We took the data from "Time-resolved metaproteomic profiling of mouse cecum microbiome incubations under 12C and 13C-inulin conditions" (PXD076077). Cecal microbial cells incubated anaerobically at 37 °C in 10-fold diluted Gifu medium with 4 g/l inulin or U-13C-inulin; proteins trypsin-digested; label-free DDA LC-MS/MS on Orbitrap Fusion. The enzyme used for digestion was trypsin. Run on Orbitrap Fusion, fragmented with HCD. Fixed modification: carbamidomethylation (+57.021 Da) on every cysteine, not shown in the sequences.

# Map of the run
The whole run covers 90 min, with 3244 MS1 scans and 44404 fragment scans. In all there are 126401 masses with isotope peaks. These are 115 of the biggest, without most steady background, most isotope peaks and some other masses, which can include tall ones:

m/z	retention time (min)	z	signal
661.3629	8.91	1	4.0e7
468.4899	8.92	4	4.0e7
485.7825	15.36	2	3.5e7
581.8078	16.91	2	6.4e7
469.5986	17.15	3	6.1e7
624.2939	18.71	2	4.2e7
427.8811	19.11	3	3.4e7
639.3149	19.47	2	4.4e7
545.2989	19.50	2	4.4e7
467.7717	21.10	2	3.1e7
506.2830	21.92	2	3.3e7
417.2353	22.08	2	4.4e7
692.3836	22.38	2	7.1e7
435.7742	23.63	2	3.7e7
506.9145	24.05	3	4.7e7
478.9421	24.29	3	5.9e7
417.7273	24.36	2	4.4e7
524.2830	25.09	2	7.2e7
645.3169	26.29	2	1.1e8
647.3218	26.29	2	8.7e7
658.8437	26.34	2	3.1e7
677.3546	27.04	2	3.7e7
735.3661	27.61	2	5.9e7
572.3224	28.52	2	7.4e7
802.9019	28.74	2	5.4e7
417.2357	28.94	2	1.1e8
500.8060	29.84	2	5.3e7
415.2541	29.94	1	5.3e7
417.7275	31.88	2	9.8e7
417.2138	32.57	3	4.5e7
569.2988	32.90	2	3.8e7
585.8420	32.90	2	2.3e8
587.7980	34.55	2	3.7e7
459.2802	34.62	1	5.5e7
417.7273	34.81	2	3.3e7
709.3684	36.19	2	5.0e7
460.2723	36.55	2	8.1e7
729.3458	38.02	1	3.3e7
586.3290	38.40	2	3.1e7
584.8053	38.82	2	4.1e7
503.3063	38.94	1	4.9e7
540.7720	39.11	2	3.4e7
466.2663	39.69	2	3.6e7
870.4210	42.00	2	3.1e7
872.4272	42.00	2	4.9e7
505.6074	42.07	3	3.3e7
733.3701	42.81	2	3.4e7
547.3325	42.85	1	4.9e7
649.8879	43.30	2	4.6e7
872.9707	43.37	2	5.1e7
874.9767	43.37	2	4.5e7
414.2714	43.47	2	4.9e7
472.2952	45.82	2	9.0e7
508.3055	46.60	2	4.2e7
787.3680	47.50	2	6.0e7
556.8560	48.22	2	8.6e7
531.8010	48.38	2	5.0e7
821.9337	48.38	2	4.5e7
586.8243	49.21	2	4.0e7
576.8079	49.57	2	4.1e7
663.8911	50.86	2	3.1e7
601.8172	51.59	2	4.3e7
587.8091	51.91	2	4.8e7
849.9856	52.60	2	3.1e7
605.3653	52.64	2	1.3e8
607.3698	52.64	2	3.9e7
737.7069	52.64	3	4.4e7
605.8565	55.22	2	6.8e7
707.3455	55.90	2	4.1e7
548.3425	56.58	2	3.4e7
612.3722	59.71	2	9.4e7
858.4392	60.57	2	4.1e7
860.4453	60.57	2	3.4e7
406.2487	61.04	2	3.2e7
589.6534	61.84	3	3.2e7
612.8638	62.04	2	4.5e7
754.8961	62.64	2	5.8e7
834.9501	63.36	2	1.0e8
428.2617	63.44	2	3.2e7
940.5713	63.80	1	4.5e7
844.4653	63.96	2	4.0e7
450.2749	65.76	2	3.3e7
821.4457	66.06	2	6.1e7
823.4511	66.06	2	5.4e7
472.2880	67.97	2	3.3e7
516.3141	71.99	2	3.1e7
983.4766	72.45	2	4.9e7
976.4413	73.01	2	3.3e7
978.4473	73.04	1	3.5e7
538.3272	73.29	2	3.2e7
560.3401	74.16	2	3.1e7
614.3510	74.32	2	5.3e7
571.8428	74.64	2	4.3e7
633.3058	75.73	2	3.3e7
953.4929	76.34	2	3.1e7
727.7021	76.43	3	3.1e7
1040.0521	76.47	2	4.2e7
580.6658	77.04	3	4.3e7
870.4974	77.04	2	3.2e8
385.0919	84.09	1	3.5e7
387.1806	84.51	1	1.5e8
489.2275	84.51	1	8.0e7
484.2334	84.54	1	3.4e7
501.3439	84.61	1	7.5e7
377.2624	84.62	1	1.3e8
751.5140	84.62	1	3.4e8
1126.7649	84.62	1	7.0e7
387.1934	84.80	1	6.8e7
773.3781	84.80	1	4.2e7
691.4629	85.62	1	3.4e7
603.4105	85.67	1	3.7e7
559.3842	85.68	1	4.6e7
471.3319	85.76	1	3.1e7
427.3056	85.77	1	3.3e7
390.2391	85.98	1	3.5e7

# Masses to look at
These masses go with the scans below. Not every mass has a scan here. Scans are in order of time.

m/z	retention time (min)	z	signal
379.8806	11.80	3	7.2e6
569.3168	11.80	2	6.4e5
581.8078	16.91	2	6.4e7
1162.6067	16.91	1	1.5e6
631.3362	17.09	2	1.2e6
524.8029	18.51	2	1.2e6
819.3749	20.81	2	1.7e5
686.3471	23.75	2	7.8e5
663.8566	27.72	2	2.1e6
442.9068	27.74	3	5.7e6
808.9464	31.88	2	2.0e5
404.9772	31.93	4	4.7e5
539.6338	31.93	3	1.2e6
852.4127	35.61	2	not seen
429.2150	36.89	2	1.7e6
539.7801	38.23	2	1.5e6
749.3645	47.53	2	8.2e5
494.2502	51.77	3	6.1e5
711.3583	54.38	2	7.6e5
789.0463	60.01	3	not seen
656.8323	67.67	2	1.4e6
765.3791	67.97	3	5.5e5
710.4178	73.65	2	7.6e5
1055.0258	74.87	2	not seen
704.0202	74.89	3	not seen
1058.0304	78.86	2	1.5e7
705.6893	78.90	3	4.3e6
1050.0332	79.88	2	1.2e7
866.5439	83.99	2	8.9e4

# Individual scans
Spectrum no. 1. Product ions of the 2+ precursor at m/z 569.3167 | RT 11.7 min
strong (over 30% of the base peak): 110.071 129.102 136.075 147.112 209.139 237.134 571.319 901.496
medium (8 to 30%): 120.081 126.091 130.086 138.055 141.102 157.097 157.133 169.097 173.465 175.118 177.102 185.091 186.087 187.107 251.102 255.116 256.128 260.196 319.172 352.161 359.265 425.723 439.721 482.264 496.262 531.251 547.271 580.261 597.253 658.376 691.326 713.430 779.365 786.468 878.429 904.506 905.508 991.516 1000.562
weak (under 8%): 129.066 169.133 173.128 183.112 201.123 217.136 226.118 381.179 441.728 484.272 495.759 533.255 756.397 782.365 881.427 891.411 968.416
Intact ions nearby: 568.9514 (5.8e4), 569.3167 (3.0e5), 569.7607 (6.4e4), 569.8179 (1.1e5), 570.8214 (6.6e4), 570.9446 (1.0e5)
Possible identities:
  HVDKPSDVLK (99%)
Peak assignments: 110.071 -> H immonium, 129.102 -> y1-H2O, 130.086 -> y1-NH3, 147.112 -> y1, 157.097 -> internal-PS-CO, 185.091 -> internal-PS, 209.139 -> a2, 237.134 -> b2, 260.196 -> y2, 352.161 -> b3, 359.265 -> y3, 381.179 -> b7-H2O(2+), 439.721 -> b8(2+), 496.262 -> b9(2+), 658.376 -> y6, 779.365 -> b7, 786.468 -> y7, 878.429 -> b8, 901.496 -> y8, 991.516 -> b9, 1000.562 -> y9

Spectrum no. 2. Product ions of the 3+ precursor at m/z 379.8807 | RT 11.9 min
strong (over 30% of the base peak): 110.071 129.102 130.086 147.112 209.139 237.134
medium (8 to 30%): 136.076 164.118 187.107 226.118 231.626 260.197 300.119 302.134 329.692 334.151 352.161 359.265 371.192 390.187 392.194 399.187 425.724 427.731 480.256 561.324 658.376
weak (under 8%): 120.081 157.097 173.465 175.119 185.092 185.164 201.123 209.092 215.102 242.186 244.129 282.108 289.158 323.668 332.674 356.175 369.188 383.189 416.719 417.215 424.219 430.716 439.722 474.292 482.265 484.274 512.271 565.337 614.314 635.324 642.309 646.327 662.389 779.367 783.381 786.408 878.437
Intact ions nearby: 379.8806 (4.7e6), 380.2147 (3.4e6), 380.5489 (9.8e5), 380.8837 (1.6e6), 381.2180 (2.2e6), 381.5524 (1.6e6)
The same neutral mass as scan 1, at another charge and at about the same time. Shared peaks include scan 1's b3, b7, b8, b8(2+), y1, y2, y3 and y6.
Possible identities:
  HVDKPSDVLK (99%)
Peak assignments: 110.071 -> H immonium, 129.102 -> y1-H2O, 130.086 -> y1-NH3, 147.112 -> y1, 157.097 -> internal-PS-CO, 185.092 -> internal-PS, 187.107 -> internal-VD-CO, 209.139 -> a2, 215.102 -> internal-VD, 231.626 -> b4-H2O(2+), 237.134 -> b2, 242.186 -> y2-H2O, 244.129 -> internal-DK, 260.197 -> y2, 282.108 -> internal-PSD-H2O, 289.158 -> b5(2+), 300.119 -> internal-PSD, 302.134 -> internal-SDV, 323.668 -> b6-H2O(2+), 329.692 -> y6(2+), 332.674 -> b6(2+), 334.151 -> b3-H2O, 352.161 -> b3, 359.265 -> y3, 390.187 -> b7(2+), 399.187 -> internal-PSDV, 430.716 -> b8-H2O(2+), 439.722 -> b8(2+), 474.292 -> y4, 480.256 -> b4, 512.271 -> internal-PSDVL, 561.324 -> y5, 646.327 -> b6-H2O, 658.376 -> y6, 779.367 -> b7, 878.437 -> b8

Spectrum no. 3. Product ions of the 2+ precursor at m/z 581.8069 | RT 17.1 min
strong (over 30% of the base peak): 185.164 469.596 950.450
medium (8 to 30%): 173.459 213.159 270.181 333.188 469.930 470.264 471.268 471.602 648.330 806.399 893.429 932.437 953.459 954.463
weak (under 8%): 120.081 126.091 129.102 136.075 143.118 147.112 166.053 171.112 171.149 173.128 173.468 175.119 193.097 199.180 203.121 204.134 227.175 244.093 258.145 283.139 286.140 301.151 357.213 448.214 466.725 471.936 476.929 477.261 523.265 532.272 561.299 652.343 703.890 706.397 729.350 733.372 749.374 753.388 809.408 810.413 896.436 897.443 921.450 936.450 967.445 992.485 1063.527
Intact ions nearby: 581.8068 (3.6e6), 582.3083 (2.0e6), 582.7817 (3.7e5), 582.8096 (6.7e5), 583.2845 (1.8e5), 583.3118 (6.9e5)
Possible identities:
  VIGSGTSLDTGR (98%)
Peak assignments: 143.118 -> internal-IG-CO, 171.112 -> internal-IG, 175.119 -> y1, 185.164 -> a2, 213.159 -> b2, 258.145 -> internal-IGS, 270.181 -> b3, 333.188 -> y3, 357.213 -> b4, 448.214 -> y4, 466.725 -> y10-H2O(2+), 523.265 -> y11-H2O(2+), 532.272 -> y11(2+), 561.299 -> y5, 648.330 -> y6, 749.374 -> y7, 806.399 -> y8, 893.429 -> y9, 932.437 -> y10-H2O, 950.450 -> y10, 1063.527 -> y11

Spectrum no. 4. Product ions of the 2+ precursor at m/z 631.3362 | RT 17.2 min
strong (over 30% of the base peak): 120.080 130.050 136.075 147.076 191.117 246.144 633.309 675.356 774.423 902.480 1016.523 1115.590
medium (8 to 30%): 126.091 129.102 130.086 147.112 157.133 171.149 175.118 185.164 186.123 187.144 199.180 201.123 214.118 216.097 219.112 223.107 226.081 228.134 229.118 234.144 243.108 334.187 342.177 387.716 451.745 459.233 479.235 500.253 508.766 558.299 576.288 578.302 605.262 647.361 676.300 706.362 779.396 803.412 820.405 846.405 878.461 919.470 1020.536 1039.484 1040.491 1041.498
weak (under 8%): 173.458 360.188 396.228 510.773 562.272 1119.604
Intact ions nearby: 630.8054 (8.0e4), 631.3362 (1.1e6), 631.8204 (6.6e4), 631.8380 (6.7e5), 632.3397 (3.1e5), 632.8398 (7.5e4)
Possible identities:
  VPHGGGGIVQNVQ (99%)
Peak assignments: 130.050 -> y1-NH3, 147.076 -> y1, 186.123 -> internal-NV-CO, 214.118 -> internal-NV, 228.134 -> y2-H2O, 229.118 -> y2-NH3, 243.108 -> internal-QN, 246.144 -> y2, 334.187 -> b3, 342.177 -> y3-H2O, 360.188 -> y3, 387.716 -> b9(2+), 451.745 -> b10(2+), 500.253 -> b11-NH3(2+), 508.766 -> b11(2+), 558.299 -> b12(2+), 562.272 -> b7, 647.361 -> a8, 675.356 -> b8, 774.423 -> b9, 902.480 -> b10, 1016.523 -> b11, 1115.590 -> b12

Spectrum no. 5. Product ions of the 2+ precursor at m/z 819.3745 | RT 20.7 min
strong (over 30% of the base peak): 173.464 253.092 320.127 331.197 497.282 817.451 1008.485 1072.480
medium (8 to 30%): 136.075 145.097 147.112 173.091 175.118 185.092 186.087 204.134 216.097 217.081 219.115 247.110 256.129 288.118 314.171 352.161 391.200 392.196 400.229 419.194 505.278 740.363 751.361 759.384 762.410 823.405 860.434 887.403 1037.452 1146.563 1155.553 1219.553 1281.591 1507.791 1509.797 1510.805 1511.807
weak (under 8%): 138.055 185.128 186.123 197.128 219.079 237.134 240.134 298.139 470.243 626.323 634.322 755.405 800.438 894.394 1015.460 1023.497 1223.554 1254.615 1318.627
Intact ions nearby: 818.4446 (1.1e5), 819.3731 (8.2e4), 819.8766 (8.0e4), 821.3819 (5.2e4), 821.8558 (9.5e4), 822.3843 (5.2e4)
Possible identities:
  TAM[Oxidation]VFGQM[Oxidation]NEPPGAR (99%)
Peak assignments: 145.097 -> a2, 173.091 -> b2, 175.118 -> y1, 256.129 -> b3-CH4SO, 320.127 -> b3, 391.200 -> a4, 400.229 -> y4, 419.194 -> b4, 497.282 -> y5, 626.323 -> y6, 740.363 -> y7, 823.405 -> y8-CH4SO, 887.403 -> y8, 1008.485 -> y10-CH4SO, 1015.460 -> y9, 1072.480 -> y10, 1155.553 -> y11-CH4SO, 1219.553 -> y11, 1254.615 -> y12-CH4SO, 1318.627 -> y12

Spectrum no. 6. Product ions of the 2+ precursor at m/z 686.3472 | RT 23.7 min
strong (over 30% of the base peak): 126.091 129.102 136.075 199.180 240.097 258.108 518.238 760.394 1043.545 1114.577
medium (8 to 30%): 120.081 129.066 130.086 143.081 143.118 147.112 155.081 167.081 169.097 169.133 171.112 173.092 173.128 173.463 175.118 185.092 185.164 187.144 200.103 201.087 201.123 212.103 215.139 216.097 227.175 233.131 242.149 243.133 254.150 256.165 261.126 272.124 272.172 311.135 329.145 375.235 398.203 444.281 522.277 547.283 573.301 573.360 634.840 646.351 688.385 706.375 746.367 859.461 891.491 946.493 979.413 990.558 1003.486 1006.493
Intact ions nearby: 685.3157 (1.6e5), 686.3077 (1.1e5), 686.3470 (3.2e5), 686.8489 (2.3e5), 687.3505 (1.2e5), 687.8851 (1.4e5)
Possible identities:
  AGEAPNEIAKSER (80%)
Peak assignments: 129.066 -> b2, 175.118 -> y1, 240.097 -> b3-H2O, 258.108 -> b3, 311.135 -> b4-H2O, 329.145 -> b4, 522.277 -> y9(2+), 573.301 -> y5-NH3, 946.493 -> y8, 1043.545 -> y9, 1114.577 -> y10

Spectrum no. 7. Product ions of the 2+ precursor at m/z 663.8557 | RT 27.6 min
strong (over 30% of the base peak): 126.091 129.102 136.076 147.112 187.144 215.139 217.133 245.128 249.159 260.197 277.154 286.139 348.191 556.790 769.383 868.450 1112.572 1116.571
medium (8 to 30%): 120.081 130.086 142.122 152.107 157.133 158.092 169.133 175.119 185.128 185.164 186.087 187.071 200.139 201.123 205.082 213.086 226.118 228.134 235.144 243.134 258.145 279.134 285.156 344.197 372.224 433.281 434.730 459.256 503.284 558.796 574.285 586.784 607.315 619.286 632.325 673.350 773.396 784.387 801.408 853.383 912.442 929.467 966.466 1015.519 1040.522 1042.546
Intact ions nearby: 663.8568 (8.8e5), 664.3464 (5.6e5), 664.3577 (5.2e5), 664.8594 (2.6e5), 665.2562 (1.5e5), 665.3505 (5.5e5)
Possible identities:
  LTPFVHENELK (99%)
Peak assignments: 120.081 -> F immonium, 129.102 -> y1-H2O, 130.086 -> y1-NH3, 147.112 -> y1, 187.144 -> a2, 215.139 -> b2, 260.197 -> y2, 344.197 -> internal-PFV, 434.730 -> y7(2+), 459.256 -> b4, 503.284 -> y4, 556.790 -> y9(2+), 607.315 -> y10(2+), 632.325 -> y5, 769.383 -> y6, 868.450 -> y7, 1015.519 -> y8, 1112.572 -> y9

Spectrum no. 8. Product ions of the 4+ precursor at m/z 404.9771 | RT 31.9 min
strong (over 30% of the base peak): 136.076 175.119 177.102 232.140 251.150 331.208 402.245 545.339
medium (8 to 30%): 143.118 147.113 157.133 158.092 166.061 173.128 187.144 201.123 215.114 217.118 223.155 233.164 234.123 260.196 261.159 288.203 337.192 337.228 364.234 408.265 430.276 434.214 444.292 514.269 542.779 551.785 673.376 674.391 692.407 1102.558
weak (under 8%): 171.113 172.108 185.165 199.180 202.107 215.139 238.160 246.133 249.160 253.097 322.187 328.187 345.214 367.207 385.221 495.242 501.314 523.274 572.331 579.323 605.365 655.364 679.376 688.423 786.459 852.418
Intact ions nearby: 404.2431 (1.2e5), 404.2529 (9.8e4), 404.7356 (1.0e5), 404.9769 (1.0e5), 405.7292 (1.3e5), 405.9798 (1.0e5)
Possible identities:
  LHLAHTLN[Deamidated]GSGLAVGR (90%)
Peak assignments: 143.118 -> internal-GL-CO, 158.092 -> y1-NH3, 171.113 -> internal-GL, 175.119 -> y1, 187.144 -> internal-TL-CO, 215.114 -> y2-NH3, 215.139 -> internal-TL, 223.155 -> a2, 232.140 -> y2, 251.150 -> b2, 322.187 -> internal-HLA, 328.187 -> b6-H2O(2+), 331.208 -> y3, 337.192 -> b6(2+), 364.234 -> b3, 385.221 -> y4-NH3, 402.245 -> y4, 514.269 -> b10-H2O(2+), 523.274 -> b10(2+), 542.779 -> b11-H2O(2+), 551.785 -> b11(2+), 572.331 -> b5, 655.364 -> b6-H2O, 673.376 -> b6, 786.459 -> b7, 1102.558 -> b11

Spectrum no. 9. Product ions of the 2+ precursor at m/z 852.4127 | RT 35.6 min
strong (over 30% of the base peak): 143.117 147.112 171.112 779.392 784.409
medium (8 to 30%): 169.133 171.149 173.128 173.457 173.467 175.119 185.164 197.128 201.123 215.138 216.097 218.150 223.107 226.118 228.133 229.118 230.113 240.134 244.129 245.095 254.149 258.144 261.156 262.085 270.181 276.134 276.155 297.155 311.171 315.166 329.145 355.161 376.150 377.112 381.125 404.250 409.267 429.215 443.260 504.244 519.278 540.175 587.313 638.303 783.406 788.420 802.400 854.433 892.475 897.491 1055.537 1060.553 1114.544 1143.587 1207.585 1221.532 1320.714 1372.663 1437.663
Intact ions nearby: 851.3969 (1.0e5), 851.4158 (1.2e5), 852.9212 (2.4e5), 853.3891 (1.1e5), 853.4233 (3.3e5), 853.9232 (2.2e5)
Possible identities:
  GIVDN[Deamidated]M[Oxidation]YLPYDKEK picked at isotope +2 (60%)
  GIVDNM[Oxidation]YLPYDKEK picked at isotope +3 (30%)
The 1 Da shift has two readings: isotope or deamidation.
Peak assignments (top candidate): 143.117 -> a2, 147.112 -> y1, 171.112 -> b2, 258.144 -> y2-H2O, 270.181 -> b3, 276.155 -> y2, 376.150 -> internal-PYD, 404.250 -> y3, 504.244 -> internal-PYDK, 519.278 -> y4, 779.392 -> y6, 892.475 -> y7, 1055.537 -> y8

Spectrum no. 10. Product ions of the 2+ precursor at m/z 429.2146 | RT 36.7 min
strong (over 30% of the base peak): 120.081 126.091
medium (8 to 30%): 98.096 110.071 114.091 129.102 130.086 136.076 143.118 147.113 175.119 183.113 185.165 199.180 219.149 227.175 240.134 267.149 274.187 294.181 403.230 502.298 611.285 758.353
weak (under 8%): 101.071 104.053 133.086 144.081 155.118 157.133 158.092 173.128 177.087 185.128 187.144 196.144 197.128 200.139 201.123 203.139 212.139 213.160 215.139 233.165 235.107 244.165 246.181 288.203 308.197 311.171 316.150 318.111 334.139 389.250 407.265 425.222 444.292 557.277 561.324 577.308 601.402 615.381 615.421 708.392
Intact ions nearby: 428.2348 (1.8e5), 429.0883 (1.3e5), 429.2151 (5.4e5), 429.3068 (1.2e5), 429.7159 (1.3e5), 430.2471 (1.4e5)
Possible identities:
  VFGEMFK (90%)
Peak assignments: 104.053 -> M immonium, 120.081 -> F immonium, 129.102 -> y1-H2O, 130.086 -> y1-NH3, 147.113 -> y1, 219.149 -> a2, 294.181 -> y2, 318.111 -> internal-GEM, 334.139 -> internal-FGE, 425.222 -> y3, 611.285 -> y5, 758.353 -> y6

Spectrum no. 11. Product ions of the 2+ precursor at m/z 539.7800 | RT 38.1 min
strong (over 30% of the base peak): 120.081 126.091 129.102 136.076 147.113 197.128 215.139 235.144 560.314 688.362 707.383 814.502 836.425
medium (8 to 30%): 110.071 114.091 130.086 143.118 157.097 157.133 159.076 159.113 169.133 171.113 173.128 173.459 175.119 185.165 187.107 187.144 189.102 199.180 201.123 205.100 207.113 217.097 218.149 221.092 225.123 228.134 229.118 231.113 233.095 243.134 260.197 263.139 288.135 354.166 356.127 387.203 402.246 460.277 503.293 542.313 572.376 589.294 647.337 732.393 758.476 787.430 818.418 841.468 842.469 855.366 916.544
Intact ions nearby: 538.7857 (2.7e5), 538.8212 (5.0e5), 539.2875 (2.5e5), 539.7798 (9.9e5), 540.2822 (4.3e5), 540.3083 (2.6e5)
Possible identities:
  ELEFGTGGLR (99%)
Peak assignments: 120.081 -> F immonium, 175.119 -> y1, 215.139 -> a2, 225.123 -> b2-H2O, 228.134 -> internal-GGL, 243.134 -> b2, 354.166 -> b3-H2O, 402.246 -> y4, 503.293 -> y5, 560.314 -> y6, 707.383 -> y7, 818.418 -> y8-H2O, 836.425 -> y8

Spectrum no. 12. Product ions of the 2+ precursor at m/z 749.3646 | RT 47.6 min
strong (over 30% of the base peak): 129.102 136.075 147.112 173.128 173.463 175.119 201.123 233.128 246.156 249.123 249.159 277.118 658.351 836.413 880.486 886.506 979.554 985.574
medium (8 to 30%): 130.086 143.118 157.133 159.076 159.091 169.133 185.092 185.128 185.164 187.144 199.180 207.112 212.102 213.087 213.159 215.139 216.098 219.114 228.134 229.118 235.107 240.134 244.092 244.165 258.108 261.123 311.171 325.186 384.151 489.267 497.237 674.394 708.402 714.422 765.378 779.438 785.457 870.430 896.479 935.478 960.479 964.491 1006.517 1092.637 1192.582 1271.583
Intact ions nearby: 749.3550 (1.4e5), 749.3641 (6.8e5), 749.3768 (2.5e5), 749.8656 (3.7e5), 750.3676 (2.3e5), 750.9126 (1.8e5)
Possible identities: no peptide assigned

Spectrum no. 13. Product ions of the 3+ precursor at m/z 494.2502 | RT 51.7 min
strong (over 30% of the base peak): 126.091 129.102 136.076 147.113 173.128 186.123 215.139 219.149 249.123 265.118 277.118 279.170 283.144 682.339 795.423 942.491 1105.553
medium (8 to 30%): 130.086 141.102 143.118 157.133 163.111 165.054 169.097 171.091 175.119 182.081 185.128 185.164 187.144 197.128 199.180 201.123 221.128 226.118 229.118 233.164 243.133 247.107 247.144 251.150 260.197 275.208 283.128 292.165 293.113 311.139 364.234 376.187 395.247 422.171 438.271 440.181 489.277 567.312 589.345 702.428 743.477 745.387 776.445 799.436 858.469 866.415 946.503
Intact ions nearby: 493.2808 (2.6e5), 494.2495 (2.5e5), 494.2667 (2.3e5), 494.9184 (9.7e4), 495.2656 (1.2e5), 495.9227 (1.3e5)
Possible identities:
  VFEYFLDEYKK (99%)
Peak assignments: 129.102 -> y1-H2O, 130.086 -> y1-NH3, 136.076 -> Y immonium, 147.113 -> y1, 219.149 -> a2, 247.144 -> b2, 275.208 -> y2, 376.187 -> b3, 422.171 -> internal-FEY-H2O, 438.271 -> y3, 440.181 -> internal-FEY, 567.312 -> y4, 682.339 -> y5, 795.423 -> y6, 942.491 -> y7, 1105.553 -> y8

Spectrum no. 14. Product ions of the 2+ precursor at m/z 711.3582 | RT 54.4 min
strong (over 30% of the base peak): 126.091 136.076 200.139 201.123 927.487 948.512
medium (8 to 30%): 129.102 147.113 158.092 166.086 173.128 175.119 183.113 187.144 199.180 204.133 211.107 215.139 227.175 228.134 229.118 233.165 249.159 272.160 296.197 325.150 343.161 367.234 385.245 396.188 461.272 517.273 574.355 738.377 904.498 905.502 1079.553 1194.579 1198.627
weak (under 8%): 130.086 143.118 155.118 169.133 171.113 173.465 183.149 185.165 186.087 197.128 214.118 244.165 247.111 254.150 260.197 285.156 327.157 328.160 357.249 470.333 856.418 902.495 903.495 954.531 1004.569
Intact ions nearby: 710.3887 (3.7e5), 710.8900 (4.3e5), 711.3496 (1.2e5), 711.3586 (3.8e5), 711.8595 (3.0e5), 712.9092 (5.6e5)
Possible identities:
  NIDMPISEAIYR (90%)
Peak assignments: 136.076 -> Y immonium, 158.092 -> y1-NH3, 175.119 -> y1, 200.139 -> a2, 211.107 -> b2-NH3, 228.134 -> b2, 325.150 -> b3-H2O, 343.161 -> b3, 738.377 -> y6, 948.512 -> y8, 1079.553 -> y9, 1194.579 -> y10

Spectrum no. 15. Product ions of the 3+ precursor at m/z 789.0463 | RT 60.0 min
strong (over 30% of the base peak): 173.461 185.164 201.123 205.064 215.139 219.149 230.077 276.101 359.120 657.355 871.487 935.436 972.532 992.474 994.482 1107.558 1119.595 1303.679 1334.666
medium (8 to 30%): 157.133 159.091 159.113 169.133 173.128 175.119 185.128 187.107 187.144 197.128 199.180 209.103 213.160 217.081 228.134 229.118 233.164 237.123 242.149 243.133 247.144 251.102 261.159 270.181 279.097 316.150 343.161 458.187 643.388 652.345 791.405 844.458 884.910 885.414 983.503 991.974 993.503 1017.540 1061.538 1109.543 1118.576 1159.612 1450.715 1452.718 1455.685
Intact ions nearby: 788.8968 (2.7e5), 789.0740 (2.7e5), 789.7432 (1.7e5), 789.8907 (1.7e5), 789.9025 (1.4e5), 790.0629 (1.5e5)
Possible identities: unknown

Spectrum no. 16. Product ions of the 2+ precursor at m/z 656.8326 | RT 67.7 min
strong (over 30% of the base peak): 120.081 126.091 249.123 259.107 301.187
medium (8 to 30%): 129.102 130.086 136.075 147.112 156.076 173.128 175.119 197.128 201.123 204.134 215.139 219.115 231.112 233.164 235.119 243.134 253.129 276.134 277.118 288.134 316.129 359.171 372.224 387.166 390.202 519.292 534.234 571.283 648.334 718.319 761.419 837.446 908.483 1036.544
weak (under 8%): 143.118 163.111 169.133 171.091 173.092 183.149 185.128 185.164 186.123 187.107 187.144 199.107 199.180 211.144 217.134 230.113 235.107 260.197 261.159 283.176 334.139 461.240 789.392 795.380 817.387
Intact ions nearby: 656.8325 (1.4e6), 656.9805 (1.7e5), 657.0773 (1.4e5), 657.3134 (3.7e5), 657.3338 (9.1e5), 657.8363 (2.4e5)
Possible identities:
  EFGAFIEFAPGK (95%)
Peak assignments: 120.081 -> F immonium, 129.102 -> y1-H2O, 130.086 -> y1-NH3, 147.112 -> y1, 186.123 -> y2-H2O, 187.107 -> y2-NH3, 204.134 -> y2, 215.139 -> internal-IE-CO, 233.164 -> internal-FI-CO, 243.134 -> internal-IE, 249.123 -> a2, 259.107 -> b2-H2O, 261.159 -> internal-FI, 276.134 -> internal-FGA, 277.118 -> b2, 283.176 -> y3-H2O, 301.187 -> y3, 316.129 -> b3-H2O, 334.139 -> b3, 372.224 -> y4, 387.166 -> b4-H2O, 390.202 -> internal-FIE, 461.240 -> internal-AFIE, 519.292 -> y5, 534.234 -> b5-H2O, 648.334 -> y6, 761.419 -> y7, 908.483 -> y8, 1036.544 -> y10

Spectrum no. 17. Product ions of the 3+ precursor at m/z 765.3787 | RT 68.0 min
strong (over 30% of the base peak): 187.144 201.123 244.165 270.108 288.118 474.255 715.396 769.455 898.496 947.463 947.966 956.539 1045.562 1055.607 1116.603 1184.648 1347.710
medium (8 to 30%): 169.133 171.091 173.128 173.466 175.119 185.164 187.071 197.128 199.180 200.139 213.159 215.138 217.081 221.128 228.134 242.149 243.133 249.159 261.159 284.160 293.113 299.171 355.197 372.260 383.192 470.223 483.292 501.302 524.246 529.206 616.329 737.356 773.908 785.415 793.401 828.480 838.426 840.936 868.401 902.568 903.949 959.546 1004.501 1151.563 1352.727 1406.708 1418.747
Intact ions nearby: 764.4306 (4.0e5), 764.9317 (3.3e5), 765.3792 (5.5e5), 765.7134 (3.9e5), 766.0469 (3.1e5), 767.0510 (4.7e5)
Possible identities:
  ADTLSMEGAAYEVGAIVDEKPK (99%)
Peak assignments: 173.128 -> internal-LS-CO, 185.164 -> internal-IV-CO, 187.071 -> b2, 187.144 -> internal-TL-CO, 197.128 -> internal-TL-H2O, 201.123 -> internal-LS, 213.159 -> internal-IV, 215.138 -> internal-TL, 217.081 -> internal-DT, 228.134 -> internal-VGA, 242.149 -> y4-H2O(2+), 244.165 -> y2, 270.108 -> b3-H2O, 288.118 -> b3, 293.113 -> internal-YE, 355.197 -> internal-EKP, 372.260 -> y3, 383.192 -> b4-H2O, 470.223 -> b5-H2O, 483.292 -> y4-H2O, 501.302 -> y4, 616.329 -> y5, 715.396 -> y6, 773.908 -> y15(2+), 828.480 -> y7, 838.426 -> y16(2+), 903.949 -> y17(2+), 947.463 -> y18(2+), 947.966 -> y18(2+) M+1, 956.539 -> y9, 1055.607 -> y10, 1184.648 -> y11, 1347.710 -> y12, 1418.747 -> y13
Probably co-isolated: LGIQAFEPVLVEGR [z=2] - 175.119 -> y1, 769.455 -> y7, 898.496 -> y8, 1045.562 -> y9, 1116.603 -> y10

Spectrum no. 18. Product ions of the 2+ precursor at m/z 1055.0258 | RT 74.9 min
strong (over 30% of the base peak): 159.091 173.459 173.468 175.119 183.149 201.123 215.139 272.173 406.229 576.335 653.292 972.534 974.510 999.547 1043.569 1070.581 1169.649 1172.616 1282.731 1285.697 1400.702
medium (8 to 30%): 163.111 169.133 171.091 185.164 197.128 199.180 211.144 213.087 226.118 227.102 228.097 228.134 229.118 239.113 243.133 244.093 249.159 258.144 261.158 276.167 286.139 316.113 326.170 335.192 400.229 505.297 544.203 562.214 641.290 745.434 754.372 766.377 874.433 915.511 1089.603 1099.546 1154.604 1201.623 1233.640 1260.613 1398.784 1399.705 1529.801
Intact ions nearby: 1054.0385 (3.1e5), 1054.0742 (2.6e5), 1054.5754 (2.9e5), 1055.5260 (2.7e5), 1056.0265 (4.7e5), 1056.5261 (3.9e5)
Possible identities:
  EADYTMLLEAGPEIAVASTK (99%)
Peak assignments: 226.118 -> internal-AGP, 258.144 -> internal-VAS, 316.113 -> b3, 335.192 -> y3, 406.229 -> y4, 505.297 -> y5, 562.214 -> b5-H2O, 576.335 -> y6, 915.511 -> y9, 972.534 -> y10, 1043.569 -> y11, 1154.604 -> y12-H2O, 1172.616 -> y12, 1285.697 -> y13, 1398.784 -> y14

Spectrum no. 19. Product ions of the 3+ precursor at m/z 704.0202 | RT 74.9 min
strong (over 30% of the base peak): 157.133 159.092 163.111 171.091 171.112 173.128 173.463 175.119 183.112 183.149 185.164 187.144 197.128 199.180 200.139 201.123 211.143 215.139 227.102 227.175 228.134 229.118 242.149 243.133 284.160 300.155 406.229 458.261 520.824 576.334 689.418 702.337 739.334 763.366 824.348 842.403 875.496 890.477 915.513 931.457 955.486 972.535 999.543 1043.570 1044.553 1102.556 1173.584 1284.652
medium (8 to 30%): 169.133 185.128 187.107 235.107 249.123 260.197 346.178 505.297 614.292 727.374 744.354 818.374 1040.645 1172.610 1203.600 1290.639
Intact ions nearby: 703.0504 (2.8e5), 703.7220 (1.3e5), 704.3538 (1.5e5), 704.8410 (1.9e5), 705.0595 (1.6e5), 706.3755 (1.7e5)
Possible identities:
  EADYTMLLEAGPEIAVASTK picked at isotope +1 (90%)
Peak assignments: 406.229 -> y4, 458.261 -> y9(2+), 505.297 -> y5, 576.334 -> y6, 689.418 -> y7, 824.348 -> b7, 915.513 -> y9, 972.535 -> y10, 1043.570 -> y11, 1172.610 -> y12

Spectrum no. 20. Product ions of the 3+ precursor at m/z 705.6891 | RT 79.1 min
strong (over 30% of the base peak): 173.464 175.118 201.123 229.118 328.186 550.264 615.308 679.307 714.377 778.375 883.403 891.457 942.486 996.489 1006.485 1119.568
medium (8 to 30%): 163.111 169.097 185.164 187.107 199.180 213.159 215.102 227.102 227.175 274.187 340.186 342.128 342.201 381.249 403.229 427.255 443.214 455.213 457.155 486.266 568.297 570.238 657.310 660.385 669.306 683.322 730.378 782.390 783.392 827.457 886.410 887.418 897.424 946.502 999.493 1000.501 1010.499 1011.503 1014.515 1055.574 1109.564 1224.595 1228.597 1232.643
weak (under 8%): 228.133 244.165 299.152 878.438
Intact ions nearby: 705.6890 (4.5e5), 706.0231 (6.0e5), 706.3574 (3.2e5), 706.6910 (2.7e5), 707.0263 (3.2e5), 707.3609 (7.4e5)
Possible identities:
  VDLVDDPELIDLVEM[Oxidation]EVR (98%)
Peak assignments: 175.118 -> y1, 185.164 -> internal-LV-CO, 187.107 -> a2, 199.180 -> internal-LI-CO, 201.123 -> internal-DL-CO, 213.159 -> internal-LV, 215.102 -> b2, 227.102 -> internal-PE, 227.175 -> internal-LI, 229.118 -> internal-DL, 274.187 -> y2, 328.186 -> b3, 340.186 -> internal-PEL, 342.128 -> internal-DPE, 342.201 -> internal-LID, 403.229 -> y3, 427.255 -> b4, 443.214 -> internal-DLVD, 455.213 -> internal-DPEL, 457.155 -> internal-DDPE, 486.266 -> y4-CH4SO, 550.264 -> y4, 568.297 -> internal-PELID, 615.308 -> y5-CH4SO, 657.310 -> b6, 679.307 -> y5, 714.377 -> y6-CH4SO, 778.375 -> y6, 827.457 -> y7-CH4SO, 883.403 -> b8, 891.457 -> y7, 942.486 -> y8-CH4SO, 996.489 -> b9, 999.493 -> y17-H2O(2+), 1006.485 -> y8, 1055.574 -> y9-CH4SO, 1109.564 -> b10, 1119.568 -> y9, 1224.595 -> b11, 1232.643 -> y10

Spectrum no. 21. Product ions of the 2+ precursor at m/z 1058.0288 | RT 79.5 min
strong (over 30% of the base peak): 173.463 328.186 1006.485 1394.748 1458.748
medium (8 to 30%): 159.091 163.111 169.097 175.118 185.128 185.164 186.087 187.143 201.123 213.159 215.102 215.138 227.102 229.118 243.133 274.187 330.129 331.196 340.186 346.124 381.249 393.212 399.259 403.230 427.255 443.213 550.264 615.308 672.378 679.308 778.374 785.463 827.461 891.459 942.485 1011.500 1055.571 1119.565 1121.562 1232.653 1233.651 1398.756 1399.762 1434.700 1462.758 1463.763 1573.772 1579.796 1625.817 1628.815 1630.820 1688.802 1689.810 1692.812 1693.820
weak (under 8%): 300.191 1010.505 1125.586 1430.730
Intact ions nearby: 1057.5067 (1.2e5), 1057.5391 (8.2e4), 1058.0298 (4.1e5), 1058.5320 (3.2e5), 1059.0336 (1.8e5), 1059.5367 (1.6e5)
The same neutral mass as scan 20, at another charge and at about the same time. Shared peaks include scan 20's y3, y4, y5, y6, y7, y8, y9 and y10.
Possible identities:
  VDLVDDPELIDLVEM[Oxidation]EVR (98%)
Peak assignments: 175.118 -> y1, 215.102 -> b2, 274.187 -> y2, 300.191 -> a3, 328.186 -> b3, 330.129 -> internal-VDD, 340.186 -> internal-PEL, 399.259 -> a4, 403.230 -> y3, 427.255 -> b4, 443.213 -> internal-DLVD, 550.264 -> y4, 615.308 -> y5-CH4SO, 679.308 -> y5, 778.374 -> y6, 827.461 -> y7-CH4SO, 891.459 -> y7, 942.485 -> y8-CH4SO, 1006.485 -> y8, 1055.571 -> y9-CH4SO, 1119.565 -> y9, 1232.653 -> y10, 1233.651 -> y10 M+1, 1394.748 -> y12-CH4SO, 1458.748 -> y12, 1573.772 -> y13, 1688.802 -> y14, 1689.810 -> y14 M+1

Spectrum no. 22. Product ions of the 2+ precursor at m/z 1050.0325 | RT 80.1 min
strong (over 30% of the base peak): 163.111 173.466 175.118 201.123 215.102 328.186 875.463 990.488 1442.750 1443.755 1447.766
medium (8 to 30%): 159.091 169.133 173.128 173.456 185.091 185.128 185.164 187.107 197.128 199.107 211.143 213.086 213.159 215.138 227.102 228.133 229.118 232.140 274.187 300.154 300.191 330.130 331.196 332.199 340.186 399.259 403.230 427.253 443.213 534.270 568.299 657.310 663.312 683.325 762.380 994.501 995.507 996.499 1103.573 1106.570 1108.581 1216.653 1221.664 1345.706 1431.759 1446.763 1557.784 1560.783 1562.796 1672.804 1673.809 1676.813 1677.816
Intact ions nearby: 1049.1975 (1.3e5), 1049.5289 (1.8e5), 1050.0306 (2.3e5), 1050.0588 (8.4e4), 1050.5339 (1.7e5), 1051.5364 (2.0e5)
Against scan 21, the neutral mass is about 15.99 Da lighter. Shared peaks include that scan's b2, b3, b4, y1, y2 and y3. Moved by the same mass: that scan's y4 to 534.270, y5 to 663.312, y6 to 762.380, y7 to 875.463, y8 to 990.488.
Possible identities:
  VDLVDDPELIDLVEMEVR (98%)
Peak assignments: 175.118 -> y1, 185.091 -> internal-DP-CO, 185.164 -> internal-LV-CO, 187.107 -> a2, 199.107 -> internal-PE-CO, 201.123 -> internal-DL-CO, 213.086 -> internal-DP, 213.159 -> internal-LV, 215.102 -> b2, 227.102 -> internal-PE, 229.118 -> internal-DL, 274.187 -> y2, 300.191 -> a3, 328.186 -> b3, 330.130 -> internal-VDD, 340.186 -> internal-PEL, 399.259 -> a4, 403.230 -> y3, 427.253 -> b4, 443.213 -> internal-DLVD, 534.270 -> y4, 568.299 -> internal-PELID, 657.310 -> b6, 663.312 -> y5, 762.380 -> y6, 875.463 -> y7, 990.488 -> y8, 996.499 -> b9, 1103.573 -> y9, 1216.653 -> y10, 1345.706 -> y11, 1442.750 -> y12, 1443.755 -> y12 M+1, 1557.784 -> y13, 1672.804 -> y14, 1673.809 -> y14 M+1

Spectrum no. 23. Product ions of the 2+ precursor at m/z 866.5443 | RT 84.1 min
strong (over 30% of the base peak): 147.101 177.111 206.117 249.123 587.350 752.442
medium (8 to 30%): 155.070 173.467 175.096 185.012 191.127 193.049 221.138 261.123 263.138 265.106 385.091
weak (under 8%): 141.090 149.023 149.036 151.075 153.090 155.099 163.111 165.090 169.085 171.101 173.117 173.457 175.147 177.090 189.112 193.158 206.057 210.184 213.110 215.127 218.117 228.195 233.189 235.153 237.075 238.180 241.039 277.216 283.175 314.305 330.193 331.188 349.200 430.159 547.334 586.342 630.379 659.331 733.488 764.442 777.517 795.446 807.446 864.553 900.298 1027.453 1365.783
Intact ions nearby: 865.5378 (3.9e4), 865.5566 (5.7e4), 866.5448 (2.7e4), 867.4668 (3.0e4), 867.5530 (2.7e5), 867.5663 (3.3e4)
Possible identities: no confident match

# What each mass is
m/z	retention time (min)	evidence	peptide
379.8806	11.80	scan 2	HVDKPSDVLK
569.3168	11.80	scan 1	HVDKPSDVLK
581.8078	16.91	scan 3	VIGSGTSLDTGR
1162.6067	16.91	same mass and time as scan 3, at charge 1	VIGSGTSLDTGR
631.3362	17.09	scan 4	VPHGGGGIVQNVQ
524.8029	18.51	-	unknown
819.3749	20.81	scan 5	TAM[Oxidation]VFGQM[Oxidation]NEPPGAR
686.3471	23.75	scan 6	AGEAPNEIAKSER (uncertain)
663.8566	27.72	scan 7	LTPFVHENELK
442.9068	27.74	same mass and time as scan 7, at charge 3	LTPFVHENELK
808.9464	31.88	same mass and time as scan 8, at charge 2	LHLAHTLN[Deamidated]GSGLAVGR
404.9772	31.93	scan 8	LHLAHTLN[Deamidated]GSGLAVGR
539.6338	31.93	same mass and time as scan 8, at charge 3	LHLAHTLN[Deamidated]GSGLAVGR
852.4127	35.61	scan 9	GIVDN[Deamidated]M[Oxidation]YLPYDKEK picked at isotope +2 (uncertain)
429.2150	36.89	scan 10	VFGEMFK
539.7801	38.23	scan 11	ELEFGTGGLR
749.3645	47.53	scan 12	unknown
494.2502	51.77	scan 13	VFEYFLDEYKK
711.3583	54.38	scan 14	NIDMPISEAIYR
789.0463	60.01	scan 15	unknown
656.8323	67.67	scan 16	EFGAFIEFAPGK
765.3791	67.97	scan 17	ADTLSMEGAAYEVGAIVDEKPK
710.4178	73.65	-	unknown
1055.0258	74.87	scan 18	EADYTMLLEAGPEIAVASTK
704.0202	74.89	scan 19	EADYTMLLEAGPEIAVASTK picked at isotope +1
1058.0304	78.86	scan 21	VDLVDDPELIDLVEM[Oxidation]EVR
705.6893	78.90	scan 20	VDLVDDPELIDLVEM[Oxidation]EVR
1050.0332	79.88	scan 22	VDLVDDPELIDLVEMEVR
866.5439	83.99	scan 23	unknown